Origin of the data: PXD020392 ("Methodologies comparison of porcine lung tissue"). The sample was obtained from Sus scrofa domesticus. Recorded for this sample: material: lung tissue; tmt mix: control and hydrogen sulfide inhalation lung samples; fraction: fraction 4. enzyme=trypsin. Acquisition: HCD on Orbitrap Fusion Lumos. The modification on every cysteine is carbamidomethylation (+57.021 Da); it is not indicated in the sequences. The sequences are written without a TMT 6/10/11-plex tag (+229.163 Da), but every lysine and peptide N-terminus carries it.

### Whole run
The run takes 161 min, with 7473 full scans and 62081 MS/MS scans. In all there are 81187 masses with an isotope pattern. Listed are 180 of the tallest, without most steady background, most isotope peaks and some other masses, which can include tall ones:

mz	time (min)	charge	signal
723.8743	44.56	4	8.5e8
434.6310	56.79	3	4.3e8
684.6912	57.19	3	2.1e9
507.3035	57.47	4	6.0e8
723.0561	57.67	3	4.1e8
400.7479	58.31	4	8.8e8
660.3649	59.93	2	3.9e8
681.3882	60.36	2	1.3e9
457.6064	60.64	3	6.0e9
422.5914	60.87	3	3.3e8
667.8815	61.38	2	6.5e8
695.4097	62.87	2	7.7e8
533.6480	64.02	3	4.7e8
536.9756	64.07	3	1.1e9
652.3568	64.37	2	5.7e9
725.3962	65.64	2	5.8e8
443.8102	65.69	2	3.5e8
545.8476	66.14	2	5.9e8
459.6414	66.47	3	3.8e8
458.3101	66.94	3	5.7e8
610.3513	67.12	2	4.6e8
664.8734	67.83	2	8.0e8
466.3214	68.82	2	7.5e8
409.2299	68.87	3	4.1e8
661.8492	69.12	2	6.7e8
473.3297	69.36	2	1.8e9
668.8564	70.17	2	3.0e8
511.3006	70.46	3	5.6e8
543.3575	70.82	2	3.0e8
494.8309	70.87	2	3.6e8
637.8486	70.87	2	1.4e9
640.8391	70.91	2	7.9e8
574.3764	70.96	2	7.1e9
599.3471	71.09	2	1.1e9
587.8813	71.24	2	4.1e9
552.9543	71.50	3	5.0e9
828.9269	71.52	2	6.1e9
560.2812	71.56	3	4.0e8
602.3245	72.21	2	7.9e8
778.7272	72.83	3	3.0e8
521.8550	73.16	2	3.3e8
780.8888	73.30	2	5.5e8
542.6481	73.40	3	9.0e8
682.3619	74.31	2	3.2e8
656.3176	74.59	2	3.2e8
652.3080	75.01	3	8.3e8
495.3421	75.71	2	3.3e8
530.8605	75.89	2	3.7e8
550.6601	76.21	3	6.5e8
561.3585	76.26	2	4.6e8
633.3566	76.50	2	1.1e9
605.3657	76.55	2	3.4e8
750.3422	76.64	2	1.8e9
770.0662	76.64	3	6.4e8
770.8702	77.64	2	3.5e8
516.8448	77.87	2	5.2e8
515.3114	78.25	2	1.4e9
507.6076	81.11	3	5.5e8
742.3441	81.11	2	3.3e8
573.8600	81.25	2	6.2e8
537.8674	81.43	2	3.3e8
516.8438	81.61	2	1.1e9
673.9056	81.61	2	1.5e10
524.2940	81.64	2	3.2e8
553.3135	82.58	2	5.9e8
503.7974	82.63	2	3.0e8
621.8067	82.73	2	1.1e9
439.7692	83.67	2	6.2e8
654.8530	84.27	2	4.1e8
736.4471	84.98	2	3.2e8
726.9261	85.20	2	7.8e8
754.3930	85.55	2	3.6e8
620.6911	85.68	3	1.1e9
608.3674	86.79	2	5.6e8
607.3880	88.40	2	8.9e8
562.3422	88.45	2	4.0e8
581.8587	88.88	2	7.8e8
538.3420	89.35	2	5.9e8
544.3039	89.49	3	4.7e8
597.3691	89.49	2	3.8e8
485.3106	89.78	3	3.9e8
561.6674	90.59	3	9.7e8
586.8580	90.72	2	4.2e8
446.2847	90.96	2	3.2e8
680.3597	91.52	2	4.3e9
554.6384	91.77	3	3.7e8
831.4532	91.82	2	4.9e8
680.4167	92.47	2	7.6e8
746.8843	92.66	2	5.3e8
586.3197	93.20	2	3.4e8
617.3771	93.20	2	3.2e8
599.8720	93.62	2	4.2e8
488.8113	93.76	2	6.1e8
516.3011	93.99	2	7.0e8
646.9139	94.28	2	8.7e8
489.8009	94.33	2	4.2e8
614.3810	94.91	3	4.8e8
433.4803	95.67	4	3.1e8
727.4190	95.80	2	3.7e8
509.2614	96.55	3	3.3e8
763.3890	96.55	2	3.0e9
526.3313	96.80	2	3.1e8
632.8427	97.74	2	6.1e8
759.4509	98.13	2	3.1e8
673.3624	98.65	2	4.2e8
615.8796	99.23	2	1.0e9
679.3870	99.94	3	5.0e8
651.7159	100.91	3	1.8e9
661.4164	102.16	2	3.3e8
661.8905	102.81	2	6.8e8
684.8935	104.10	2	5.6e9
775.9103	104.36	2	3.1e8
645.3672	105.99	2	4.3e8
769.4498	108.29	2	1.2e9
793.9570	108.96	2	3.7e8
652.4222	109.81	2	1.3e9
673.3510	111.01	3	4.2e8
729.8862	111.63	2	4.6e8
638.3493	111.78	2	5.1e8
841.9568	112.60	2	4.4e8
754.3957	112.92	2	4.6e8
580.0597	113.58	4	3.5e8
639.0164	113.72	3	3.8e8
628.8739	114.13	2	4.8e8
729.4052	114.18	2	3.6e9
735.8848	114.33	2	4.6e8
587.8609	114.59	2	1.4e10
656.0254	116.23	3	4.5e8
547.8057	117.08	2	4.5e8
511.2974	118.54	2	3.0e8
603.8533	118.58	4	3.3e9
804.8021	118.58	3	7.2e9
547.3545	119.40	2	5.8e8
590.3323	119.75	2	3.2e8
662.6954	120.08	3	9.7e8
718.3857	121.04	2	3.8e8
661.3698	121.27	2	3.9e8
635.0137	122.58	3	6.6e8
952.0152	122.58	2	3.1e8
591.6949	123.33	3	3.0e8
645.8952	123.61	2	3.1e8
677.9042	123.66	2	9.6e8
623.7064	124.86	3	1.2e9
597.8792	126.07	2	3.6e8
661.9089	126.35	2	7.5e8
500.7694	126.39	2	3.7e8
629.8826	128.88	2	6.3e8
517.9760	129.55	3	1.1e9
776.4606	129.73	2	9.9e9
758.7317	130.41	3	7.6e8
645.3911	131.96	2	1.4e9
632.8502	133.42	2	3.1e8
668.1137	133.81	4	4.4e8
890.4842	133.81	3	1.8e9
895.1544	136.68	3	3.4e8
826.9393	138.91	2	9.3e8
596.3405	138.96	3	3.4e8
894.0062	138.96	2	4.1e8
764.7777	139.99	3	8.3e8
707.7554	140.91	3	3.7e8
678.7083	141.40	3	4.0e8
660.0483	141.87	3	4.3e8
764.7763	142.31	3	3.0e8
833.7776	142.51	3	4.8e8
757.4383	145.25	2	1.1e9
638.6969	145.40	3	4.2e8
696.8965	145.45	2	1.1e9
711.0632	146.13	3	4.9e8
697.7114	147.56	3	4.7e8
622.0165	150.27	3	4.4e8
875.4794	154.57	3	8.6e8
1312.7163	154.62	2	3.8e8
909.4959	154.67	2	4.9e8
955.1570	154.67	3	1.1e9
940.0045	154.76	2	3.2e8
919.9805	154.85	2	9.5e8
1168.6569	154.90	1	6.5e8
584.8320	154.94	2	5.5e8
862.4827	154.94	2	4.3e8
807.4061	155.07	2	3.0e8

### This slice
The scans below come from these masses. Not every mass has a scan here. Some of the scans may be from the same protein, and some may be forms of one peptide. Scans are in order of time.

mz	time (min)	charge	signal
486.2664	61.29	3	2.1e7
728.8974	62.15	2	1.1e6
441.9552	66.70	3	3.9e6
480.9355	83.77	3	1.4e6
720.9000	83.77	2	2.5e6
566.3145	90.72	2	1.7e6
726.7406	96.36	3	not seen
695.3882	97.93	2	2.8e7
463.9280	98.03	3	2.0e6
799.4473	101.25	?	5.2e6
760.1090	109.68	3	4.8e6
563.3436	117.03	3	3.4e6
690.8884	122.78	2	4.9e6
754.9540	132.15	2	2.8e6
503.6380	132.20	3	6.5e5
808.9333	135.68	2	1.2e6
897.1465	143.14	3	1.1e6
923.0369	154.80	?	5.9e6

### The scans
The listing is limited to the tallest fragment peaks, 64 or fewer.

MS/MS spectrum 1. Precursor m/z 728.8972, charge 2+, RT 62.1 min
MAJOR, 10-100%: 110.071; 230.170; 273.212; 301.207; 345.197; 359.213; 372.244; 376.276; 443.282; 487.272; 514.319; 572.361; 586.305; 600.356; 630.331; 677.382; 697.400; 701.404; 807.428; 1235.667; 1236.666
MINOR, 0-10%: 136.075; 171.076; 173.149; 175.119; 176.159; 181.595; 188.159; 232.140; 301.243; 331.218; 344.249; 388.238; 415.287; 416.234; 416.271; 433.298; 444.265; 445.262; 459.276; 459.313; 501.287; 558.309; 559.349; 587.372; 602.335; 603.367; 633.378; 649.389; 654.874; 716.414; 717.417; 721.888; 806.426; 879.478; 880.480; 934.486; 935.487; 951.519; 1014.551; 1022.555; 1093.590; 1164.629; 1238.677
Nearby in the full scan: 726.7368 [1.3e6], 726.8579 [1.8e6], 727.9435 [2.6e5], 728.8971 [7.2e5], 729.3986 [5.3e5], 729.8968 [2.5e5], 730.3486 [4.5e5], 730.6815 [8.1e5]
Peak labels:
- 136.075: imm Y
- 230.170: whole tag
- 273.212: a1
- 301.207: b1
- 344.249: a2
- 372.244: b2
- 376.276: y1
- 415.287: a3
- 443.282: b3
- 459.313: y2-CH4SO
- 514.319: b4
- 587.372: y3-CH4SO
- 649.389: a5
- 677.382: b5
- 716.414: y4-CH4SO
- 806.426: b6
- 879.478: y5-CH4SO
- 934.486: b7
Potential peptides:
#1 AAAAYEQM(ox)K	0.99
Source protein: Dehydrogenase/reductase SDR family member 11 (DHRS11, F1S1B9)

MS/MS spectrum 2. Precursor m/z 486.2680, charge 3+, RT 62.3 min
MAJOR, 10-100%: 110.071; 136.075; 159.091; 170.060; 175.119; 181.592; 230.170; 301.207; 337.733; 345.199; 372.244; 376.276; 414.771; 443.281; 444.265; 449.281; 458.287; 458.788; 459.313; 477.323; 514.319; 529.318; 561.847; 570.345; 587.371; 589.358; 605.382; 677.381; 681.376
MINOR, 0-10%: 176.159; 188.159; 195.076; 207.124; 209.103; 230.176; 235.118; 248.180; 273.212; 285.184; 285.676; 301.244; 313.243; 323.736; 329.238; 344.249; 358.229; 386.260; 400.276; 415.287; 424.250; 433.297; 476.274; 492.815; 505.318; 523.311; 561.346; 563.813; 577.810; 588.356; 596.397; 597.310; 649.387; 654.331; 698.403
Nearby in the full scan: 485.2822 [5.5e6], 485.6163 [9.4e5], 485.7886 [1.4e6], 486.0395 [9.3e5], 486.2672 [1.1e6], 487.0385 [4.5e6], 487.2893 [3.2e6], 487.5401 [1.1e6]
The same neutral mass as scan 1, in a different charge state and at about the same time. Shared peaks include that scan's b1, b2, b3, b4, b5 and y1.
Peak labels:
- 136.075: imm Y
- 230.170: whole tag
- 273.212: a1
- 301.207: b1
- 344.249: a2
- 372.244: b2
- 376.276: y1
- 415.287: a3
- 443.281: b3
- 459.313: y2-CH4SO
- 514.319: b4
- 523.311: y2
- 587.371: y3-CH4SO
- 649.387: a5
- 677.381: b5
Potential peptides:
#1 AAAAYEQM(ox)K	0.99
Source protein: Dehydrogenase/reductase SDR family member 11 (DHRS11, F1S1B9)

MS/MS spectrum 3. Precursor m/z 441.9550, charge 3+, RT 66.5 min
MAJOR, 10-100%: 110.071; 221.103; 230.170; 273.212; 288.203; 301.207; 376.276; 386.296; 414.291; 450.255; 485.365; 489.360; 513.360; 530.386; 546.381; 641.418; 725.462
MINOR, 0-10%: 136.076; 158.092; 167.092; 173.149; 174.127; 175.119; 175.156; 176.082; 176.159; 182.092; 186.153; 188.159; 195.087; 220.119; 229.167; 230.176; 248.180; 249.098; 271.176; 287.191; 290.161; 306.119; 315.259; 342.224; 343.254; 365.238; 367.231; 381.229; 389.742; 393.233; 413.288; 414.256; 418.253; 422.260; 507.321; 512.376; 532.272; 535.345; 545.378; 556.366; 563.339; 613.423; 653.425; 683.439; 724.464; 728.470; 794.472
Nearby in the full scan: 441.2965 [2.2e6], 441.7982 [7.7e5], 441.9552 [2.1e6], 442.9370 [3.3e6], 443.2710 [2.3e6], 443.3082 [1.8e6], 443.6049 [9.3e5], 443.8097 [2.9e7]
Peak labels:
- 110.071: imm H
- 167.092: int HG-CO
- 195.087: int HG
- 230.170: whole tag
- 273.212: a1
- 301.207: b1
- 342.224: y4²⁺
- 376.276: y1
- 381.229: b5-NH3²⁺
- 386.296: a2
- 389.742: b5²⁺
- 414.291: b2
- 418.253: b6²⁺
- 485.365: a3
- 489.360: y2
- 513.360: b3
- 546.381: y3
- 613.423: a4
- 641.418: b4
- 683.439: y4
- 794.472: y5-NH3
Potential peptides:
#1 ALVQHGLK	0.99
Source protein: Dehydrogenase/reductase SDR family member 11 (DHRS11, F1S1B9)

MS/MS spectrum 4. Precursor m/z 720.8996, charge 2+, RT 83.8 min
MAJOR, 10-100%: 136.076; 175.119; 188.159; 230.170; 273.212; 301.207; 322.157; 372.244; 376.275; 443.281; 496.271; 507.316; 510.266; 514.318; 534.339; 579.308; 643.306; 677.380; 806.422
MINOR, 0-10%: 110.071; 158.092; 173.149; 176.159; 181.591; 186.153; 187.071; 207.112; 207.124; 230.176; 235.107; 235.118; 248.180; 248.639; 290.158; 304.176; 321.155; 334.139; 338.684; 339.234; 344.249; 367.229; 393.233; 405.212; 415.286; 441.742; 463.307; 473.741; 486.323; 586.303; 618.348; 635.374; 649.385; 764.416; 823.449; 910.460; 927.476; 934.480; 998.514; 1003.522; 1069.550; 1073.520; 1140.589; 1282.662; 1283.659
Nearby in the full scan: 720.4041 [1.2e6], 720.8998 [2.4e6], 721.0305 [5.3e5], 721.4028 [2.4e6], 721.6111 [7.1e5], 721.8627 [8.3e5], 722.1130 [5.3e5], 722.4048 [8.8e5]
Against scan 1, this peptide measures about 16.00 Da lighter. Recurring here: that scan's b1, b2, b3, b4, b5, b6, b7 and y1.
Peak labels:
- 136.076: imm Y
- 230.170: whole tag
- 273.212: a1
- 301.207: b1
- 344.249: a2
- 372.244: b2
- 376.275: y1
- 415.286: a3
- 443.281: b3
- 486.323: a4
- 507.316: y2
- 514.318: b4
- 618.348: y3-NH3
- 635.374: y3
- 649.385: a5
- 677.380: b5
- 764.416: y4
- 806.422: b6
- 910.460: y5-NH3
- 927.476: y5
- 934.480: b7
- 998.514: y6
- 1069.550: y7
- 1140.589: y8
Potential peptides:
#1 AAAAYEQMK	0.99
Source protein: Dehydrogenase/reductase SDR family member 11 (DHRS11, F1S1B9)

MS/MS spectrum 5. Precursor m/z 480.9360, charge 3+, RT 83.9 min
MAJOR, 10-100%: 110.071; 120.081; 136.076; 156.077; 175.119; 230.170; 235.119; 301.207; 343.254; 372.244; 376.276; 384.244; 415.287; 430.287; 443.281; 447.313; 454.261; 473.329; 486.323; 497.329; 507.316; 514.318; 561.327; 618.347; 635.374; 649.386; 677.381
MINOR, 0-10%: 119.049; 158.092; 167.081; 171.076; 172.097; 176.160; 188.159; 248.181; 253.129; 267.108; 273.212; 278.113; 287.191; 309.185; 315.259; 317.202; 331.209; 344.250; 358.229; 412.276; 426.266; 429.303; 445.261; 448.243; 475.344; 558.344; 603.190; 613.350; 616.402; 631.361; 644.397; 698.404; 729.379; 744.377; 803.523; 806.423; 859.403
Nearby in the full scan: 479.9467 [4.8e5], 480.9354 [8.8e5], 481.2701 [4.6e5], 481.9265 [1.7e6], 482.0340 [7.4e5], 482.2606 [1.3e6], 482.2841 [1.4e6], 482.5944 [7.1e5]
Same neutral mass as scan 4, in a different charge state and at about the same time. Shared peaks include that scan's b2, b3, b4, b5, b6, y1, y2 and y3.
Peak labels:
- 136.076: imm Y
- 230.170: whole tag
- 273.212: a1
- 301.207: b1
- 344.250: a2
- 372.244: b2
- 376.276: y1
- 415.287: a3
- 443.281: b3
- 486.323: a4
- 507.316: y2
- 514.318: b4
- 618.347: y3-NH3
- 635.374: y3
- 649.386: a5
- 677.381: b5
- 806.423: b6
Potential peptides:
#1 AAAAYEQMK	0.99
Source protein: Dehydrogenase/reductase SDR family member 11 (DHRS11, F1S1B9)

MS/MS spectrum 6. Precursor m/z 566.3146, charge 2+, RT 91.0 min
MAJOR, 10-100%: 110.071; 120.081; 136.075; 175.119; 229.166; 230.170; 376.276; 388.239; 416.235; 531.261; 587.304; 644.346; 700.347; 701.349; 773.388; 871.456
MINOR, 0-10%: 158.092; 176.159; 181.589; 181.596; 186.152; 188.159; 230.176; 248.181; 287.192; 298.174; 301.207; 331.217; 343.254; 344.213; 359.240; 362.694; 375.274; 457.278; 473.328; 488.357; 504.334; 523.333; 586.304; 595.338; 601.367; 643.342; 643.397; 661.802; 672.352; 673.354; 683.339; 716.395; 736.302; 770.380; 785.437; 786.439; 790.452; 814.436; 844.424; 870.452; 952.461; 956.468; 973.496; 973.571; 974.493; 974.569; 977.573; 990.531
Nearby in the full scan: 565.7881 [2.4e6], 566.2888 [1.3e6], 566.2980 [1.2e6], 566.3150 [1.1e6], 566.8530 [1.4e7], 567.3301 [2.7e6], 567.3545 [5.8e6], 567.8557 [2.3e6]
Peak labels:
- 158.092: y1-NH3
- 175.119: y1
- 230.170: whole tag
- 301.207: b1
- 359.240: y3
- 644.346: b4
- 773.388: b5
- 844.424: b6
Potential peptides:
#1 AIDDEALR	0.55
#2 ADIDEALR	0.10
#3 something else	0.35
Source protein: Myotubularin phosphatase domain-containing protein (A0A8D1BQI4), if the peptide is right

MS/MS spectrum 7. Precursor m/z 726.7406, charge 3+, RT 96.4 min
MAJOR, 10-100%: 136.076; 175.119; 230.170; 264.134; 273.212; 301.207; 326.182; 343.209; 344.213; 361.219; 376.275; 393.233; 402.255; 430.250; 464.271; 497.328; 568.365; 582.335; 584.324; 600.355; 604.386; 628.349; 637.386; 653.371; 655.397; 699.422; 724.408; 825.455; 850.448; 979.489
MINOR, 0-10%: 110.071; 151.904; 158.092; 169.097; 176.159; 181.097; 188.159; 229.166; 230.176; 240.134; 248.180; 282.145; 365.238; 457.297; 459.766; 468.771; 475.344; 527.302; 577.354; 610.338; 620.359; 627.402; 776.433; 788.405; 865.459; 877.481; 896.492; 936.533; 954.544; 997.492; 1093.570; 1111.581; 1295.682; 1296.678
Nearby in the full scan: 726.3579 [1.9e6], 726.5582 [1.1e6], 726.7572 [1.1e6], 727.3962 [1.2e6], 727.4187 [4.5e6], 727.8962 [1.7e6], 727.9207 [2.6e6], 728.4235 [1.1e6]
Peak labels:
- 158.092: y1-NH3
- 175.119: y1
- 230.170: whole tag
- 240.134: int AAP
- 273.212: a1
- 301.207: b1
- 326.182: y3-NH3
- 343.209: y3
- 497.328: b3
- 568.365: b4
- 582.335: y6
- 627.402: a5
- 637.386: b5-H2O
- 653.371: y7
- 655.397: b5
- 724.408: y8
- 825.455: y9
- 896.492: y10
- 936.533: b8-H2O
- 954.544: b8
- 1093.570: y13-H2O
- 1111.581: y13
Potential peptides:
#1 APVASPTTLGGTATAAPAAPAR	0.99
Source protein: Zinc finger protein 574 (A0A8D0UYJ7)
Probable second peptide in the scan: YALTGDEVK (2+, m/z 727.42): y1 376.275, b2 464.271, y2 475.344, b3 577.354, y3 604.386, y5 776.433, b6 850.448, y6 877.481, b7 979.489

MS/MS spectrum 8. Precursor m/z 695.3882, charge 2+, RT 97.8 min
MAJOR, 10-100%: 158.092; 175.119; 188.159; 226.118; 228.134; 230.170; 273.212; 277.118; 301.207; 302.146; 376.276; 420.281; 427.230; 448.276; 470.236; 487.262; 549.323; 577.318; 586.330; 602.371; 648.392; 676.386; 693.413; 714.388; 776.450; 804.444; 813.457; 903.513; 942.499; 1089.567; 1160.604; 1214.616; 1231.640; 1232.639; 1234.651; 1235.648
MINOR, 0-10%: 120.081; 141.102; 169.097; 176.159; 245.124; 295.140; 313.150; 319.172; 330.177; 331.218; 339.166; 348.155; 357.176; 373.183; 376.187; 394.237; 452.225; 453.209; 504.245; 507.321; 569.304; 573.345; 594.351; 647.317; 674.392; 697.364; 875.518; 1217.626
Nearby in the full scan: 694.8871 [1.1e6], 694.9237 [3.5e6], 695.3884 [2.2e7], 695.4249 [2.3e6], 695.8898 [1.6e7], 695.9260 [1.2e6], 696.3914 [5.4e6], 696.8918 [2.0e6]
Peak labels:
- 120.081: imm F
- 141.102: int PA-CO
- 158.092: y1-NH3
- 169.097: int PA
- 175.119: y1
- 226.118: int PAG
- 228.134: int VQ
- 230.170: whole tag
- 245.124: y2-NH3
- 273.212: a1
- 277.118: int FE
- 301.207: b1
- 302.146: y3-NH3
- 313.150: int PAGS
- 319.172: y3
- 339.166: int EVQ-H2O
- 357.176: int EVQ
- 373.183: y4-NH3
- 376.187: int FEV
- 420.281: a2
- 448.276: b2
- 470.236: y5-NH3
- 487.262: y5
- 504.245: int FEVQ
- 549.323: a3
- 569.304: y6-NH3
- 577.318: b3
- 586.330: y6
- 648.392: a4
- 676.386: b4
- 697.364: y7-NH3
- 714.388: y7
- 776.450: a5
- 804.444: b5
- 813.457: y8
- 875.518: a6
- 903.513: b6
- 942.499: y9
- 1089.567: y10
Potential peptides:
#1 AFEVQVPAGSR	0.99
Source protein: Solute carrier family 2, facilitated glucose transporter member 3 (SLC2A3, O62787)

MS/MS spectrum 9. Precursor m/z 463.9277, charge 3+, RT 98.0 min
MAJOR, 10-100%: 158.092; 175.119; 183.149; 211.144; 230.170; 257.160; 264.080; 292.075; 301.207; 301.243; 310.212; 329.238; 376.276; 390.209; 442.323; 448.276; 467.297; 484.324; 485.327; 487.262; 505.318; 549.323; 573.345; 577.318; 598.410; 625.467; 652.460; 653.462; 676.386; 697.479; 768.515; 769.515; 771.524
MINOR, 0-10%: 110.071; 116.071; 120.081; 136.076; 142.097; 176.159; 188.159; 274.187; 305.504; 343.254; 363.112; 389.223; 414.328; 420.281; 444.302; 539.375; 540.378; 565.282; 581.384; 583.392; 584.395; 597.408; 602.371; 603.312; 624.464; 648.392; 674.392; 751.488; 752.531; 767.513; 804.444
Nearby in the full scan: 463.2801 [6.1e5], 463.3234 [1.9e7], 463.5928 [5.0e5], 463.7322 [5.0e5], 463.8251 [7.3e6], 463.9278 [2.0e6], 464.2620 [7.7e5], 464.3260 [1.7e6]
The same neutral mass as scan 8, at another charge and at about the same time. The peaks in common include scan 8's b1, b2, b3, b4, b5, y1 and y5.
Peak labels:
- 120.081: imm F
- 158.092: y1-NH3
- 175.119: y1
- 230.170: whole tag
- 301.207: b1
- 390.209: y4
- 420.281: a2
- 448.276: b2
- 487.262: y5
- 549.323: a3
- 577.318: b3
- 648.392: a4
- 676.386: b4
- 804.444: b5
Potential peptides:
#1 AFEVQVPAGSR	0.99
Source protein: Solute carrier family 2, facilitated glucose transporter member 3 (SLC2A3, O62787)

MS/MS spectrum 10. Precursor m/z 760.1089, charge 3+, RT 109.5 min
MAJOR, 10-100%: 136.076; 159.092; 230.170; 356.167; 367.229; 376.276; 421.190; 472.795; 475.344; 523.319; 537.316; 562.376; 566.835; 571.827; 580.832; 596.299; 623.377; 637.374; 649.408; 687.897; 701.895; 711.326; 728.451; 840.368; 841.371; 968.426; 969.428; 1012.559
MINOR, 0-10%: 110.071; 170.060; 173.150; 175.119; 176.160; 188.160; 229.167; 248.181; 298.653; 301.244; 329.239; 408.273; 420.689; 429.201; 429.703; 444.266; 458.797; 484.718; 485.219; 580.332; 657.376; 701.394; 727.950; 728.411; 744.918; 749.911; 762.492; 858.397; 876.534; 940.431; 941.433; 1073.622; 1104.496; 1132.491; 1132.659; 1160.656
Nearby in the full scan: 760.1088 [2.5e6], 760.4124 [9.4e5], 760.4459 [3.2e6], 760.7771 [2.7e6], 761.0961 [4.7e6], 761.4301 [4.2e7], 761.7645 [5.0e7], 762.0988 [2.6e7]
Peak labels:
- 230.170: whole tag
- 301.244: a1
- 329.239: b1
- 376.276: y1
- 408.273: b3²⁺
- 472.795: b4²⁺
- 475.344: y2
- 537.316: b5²⁺
- 562.376: y3
- 571.827: b6-H2O²⁺
- 580.832: b6²⁺
- 637.374: b7²⁺
- 649.408: y4
- 701.895: b8²⁺
- 749.911: b9-H2O²⁺
- 762.492: y5
- 876.534: y6
- 1073.622: b5
- 1132.659: a6
- 1160.656: b6
Potential peptides:
#1 VKEEESLENISSVK	0.99
Source protein: Rab3 GTPase-activating protein catalytic subunit (RAB3GAP1, A0A8D0ZDT1)

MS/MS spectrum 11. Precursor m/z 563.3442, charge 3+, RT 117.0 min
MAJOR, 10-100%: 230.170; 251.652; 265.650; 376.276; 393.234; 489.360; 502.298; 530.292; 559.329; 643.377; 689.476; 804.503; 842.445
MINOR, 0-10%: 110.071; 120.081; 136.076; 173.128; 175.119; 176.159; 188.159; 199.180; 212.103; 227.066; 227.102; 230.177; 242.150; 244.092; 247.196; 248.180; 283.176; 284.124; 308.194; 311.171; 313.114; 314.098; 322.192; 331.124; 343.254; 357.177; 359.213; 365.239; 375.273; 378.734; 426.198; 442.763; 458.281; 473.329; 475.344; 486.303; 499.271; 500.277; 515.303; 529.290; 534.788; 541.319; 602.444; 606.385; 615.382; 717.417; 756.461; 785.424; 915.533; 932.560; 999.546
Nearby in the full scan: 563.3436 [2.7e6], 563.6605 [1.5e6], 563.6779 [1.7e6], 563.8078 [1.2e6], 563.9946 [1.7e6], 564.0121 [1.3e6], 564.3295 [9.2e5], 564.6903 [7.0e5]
Peak labels:
- 110.071: imm H
- 136.076: imm Y
- 230.170: whole tag
- 242.150: int LQ
- 244.092: int QD
- 265.650: b2²⁺
- 313.114: int QDS-H2O
- 322.192: b3²⁺
- 331.124: int QDS
- 357.177: int LQD
- 365.239: a1
- 376.276: y1
- 378.734: b4²⁺
- 393.234: b1
- 442.763: b5²⁺
- 489.360: y2
- 500.277: b6²⁺
- 502.298: a2
- 530.292: b2
- 534.788: b7-H2O²⁺
- 602.444: y3
- 615.382: a3
- 643.377: b3
- 689.476: y4
- 756.461: b4
- 804.503: y5
- 915.533: y6-NH3
- 932.560: y6
- 999.546: b6
Potential peptides:
#1 YHILQDSLIK	0.99
Source protein: Myotubularin phosphatase domain-containing protein (A0A8D1BQI4)

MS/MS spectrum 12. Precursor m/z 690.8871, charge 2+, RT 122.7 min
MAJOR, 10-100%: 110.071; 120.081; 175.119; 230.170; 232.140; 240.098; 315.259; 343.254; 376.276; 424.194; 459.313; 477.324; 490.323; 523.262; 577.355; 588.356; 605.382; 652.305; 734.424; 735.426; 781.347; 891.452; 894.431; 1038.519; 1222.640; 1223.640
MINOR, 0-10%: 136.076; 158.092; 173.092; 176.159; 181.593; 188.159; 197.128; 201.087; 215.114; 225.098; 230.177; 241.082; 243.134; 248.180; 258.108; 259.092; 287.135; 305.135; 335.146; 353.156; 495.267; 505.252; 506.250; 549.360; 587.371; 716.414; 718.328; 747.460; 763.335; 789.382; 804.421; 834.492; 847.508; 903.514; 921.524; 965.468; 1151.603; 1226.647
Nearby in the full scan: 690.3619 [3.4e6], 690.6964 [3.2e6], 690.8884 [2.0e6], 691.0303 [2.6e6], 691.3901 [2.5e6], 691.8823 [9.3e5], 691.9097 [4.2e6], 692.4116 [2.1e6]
Peak labels:
- 120.081: imm F
- 158.092: y1-NH3
- 175.119: y1
- 215.114: y2-NH3
- 230.170: whole tag
- 232.140: y2
- 315.259: a1
- 343.254: b1
- 490.323: b2
- 549.360: a3
- 577.355: b3
- 747.460: b5
- 804.421: y8
- 834.492: b6
- 891.452: y9
- 903.514: b7-H2O
- 921.524: b7
- 1038.519: y10
Potential peptides:
#1 LFSIGSSVEGR	0.99
Source protein: Carboxypeptidase D (CPD, A0A8D0Y687)

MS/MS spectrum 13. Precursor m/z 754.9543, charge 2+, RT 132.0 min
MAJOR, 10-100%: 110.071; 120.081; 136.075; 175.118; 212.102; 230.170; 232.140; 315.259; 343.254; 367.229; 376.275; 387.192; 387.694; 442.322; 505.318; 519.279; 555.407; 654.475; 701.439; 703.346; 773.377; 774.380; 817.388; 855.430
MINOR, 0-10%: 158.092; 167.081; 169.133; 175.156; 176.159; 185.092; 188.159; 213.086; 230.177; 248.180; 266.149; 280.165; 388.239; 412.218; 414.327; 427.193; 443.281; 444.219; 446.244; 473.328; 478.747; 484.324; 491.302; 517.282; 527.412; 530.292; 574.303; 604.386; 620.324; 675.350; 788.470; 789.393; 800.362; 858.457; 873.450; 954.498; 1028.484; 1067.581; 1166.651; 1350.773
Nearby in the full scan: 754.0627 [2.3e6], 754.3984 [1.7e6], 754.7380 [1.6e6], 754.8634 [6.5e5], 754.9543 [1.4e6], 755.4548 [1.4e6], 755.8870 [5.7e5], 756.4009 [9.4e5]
Peak labels:
- 158.092: y1-NH3
- 175.118: y1
- 230.170: whole tag
- 232.140: y2
- 315.259: a1
- 343.254: b1
- 412.218: int PSLN
- 414.327: a2
- 427.193: y4-NH3
- 442.322: b2
- 444.219: y4
- 527.412: a3
- 555.407: b3
- 654.475: b4
- 855.430: y8
- 954.498: y9
- 1067.581: y10
- 1166.651: y11
Potential peptides:
#1 IVIVPSLNPDGR	0.99
Source protein: Carboxypeptidase D (CPD, A0A8D0Y687)

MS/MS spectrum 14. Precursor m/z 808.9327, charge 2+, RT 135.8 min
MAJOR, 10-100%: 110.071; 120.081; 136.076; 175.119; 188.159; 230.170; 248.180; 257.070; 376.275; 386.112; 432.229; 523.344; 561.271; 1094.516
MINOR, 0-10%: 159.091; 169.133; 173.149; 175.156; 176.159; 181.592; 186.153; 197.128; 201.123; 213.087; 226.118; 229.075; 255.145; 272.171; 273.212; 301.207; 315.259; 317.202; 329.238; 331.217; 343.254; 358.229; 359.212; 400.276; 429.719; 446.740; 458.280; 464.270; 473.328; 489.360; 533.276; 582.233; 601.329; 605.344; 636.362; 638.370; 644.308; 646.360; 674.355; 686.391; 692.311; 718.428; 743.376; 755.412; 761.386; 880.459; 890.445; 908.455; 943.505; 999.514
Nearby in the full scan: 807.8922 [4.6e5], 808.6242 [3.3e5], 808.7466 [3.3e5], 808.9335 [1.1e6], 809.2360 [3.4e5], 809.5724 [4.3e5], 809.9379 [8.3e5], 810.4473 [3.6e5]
Peak labels:
- 120.081: imm F
- 230.170: whole tag
- 317.202: b1
- 376.275: y1
- 432.229: b2
- 523.344: y2
- 533.276: a3
- 561.271: b3
- 638.370: y3
- 646.360: a4
- 674.355: b4
- 743.376: b5-H2O
- 761.386: b5
- 880.459: a6
- 890.445: b6-H2O
- 908.455: b6
- 943.505: y6
- 1094.516: b8
Potential peptides:
#1 SDEISFADFK	0.99
Source protein: Rab3 GTPase-activating protein catalytic subunit (RAB3GAP1, A0A8D0ZDT1)

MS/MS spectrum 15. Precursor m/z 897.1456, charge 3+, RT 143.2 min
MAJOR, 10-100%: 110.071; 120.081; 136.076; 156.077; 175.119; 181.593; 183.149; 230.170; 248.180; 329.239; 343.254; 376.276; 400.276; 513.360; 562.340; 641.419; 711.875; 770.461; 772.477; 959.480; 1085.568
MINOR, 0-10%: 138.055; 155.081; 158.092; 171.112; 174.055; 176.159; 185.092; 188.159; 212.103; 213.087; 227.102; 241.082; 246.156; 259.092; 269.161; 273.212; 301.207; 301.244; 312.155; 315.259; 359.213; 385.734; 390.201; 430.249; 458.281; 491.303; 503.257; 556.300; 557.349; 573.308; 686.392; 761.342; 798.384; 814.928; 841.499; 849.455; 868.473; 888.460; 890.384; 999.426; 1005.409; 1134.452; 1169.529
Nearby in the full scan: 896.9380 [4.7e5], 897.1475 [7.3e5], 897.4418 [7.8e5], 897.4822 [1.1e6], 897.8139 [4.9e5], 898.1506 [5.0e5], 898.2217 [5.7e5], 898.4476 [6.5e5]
Peak labels:
- 120.081: imm F
- 230.170: whole tag
- 246.156: y2²⁺
- 273.212: a1
- 301.207: b1
- 312.155: int PVD
- 376.276: y1
- 430.249: b2
- 491.303: y2
- 556.300: b8²⁺
- 562.340: y3
- 711.875: b11²⁺
- 772.477: y5
- 868.473: b6-NH3
- 959.480: b15²⁺
Potential peptides:
#1 AELGERPEPVDFSFNPLADK	0.90
Source protein: Phospholipid-transporting ATPase (ATP8B2, A0A4X1VV65)

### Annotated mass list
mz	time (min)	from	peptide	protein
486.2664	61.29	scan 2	AAAAYEQM(ox)K	DHRS11
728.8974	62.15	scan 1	AAAAYEQM(ox)K	DHRS11
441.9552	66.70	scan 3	ALVQHGLK	DHRS11
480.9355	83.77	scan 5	AAAAYEQMK	DHRS11
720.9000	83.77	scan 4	AAAAYEQMK	DHRS11
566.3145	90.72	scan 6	AIDDEALR (uncertain)	Myotubularin phosphatase domain-containing protein (A0A8D1BQI4), if the peptide is right
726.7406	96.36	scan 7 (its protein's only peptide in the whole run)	APVASPTTLGGTATAAPAAPAR	Zinc finger protein 574 (A0A8D0UYJ7) (rests on one peptide)
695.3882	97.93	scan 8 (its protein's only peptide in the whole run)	AFEVQVPAGSR	SLC2A3 (rests on one peptide)
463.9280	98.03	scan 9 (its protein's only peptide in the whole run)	AFEVQVPAGSR	SLC2A3 (rests on one peptide)
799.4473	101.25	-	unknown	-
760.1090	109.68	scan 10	VKEEESLENISSVK	RAB3GAP1
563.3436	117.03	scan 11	YHILQDSLIK	Myotubularin phosphatase domain-containing protein (A0A8D1BQI4)
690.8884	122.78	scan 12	LFSIGSSVEGR	CPD
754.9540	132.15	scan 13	IVIVPSLNPDGR	CPD
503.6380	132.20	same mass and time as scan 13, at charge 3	IVIVPSLNPDGR	CPD
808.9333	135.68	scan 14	SDEISFADFK	RAB3GAP1
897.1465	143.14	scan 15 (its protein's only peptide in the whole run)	AELGERPEPVDFSFNPLADK	ATP8B2 (rests on one peptide)
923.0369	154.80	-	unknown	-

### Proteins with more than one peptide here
- Scans 1, 2, 3, 4 and 5: 2 peptides of Dehydrogenase/reductase SDR family member 11 (DHRS11, F1S1B9). These scans cover residues 100-107 and 287-295 of its 396 residues.
- Scans 10 and 14: 2 peptides of Rab3 GTPase-activating protein catalytic subunit (RAB3GAP1, A0A8D0ZDT1). These scans cover residues 116-125 and 847-860 of its 1043 residues.
- Scans 12 and 13: 2 peptides of Carboxypeptidase D (CPD, A0A8D0Y687). These scans cover residues 83-93 and 1024-1035 of its 1374 residues.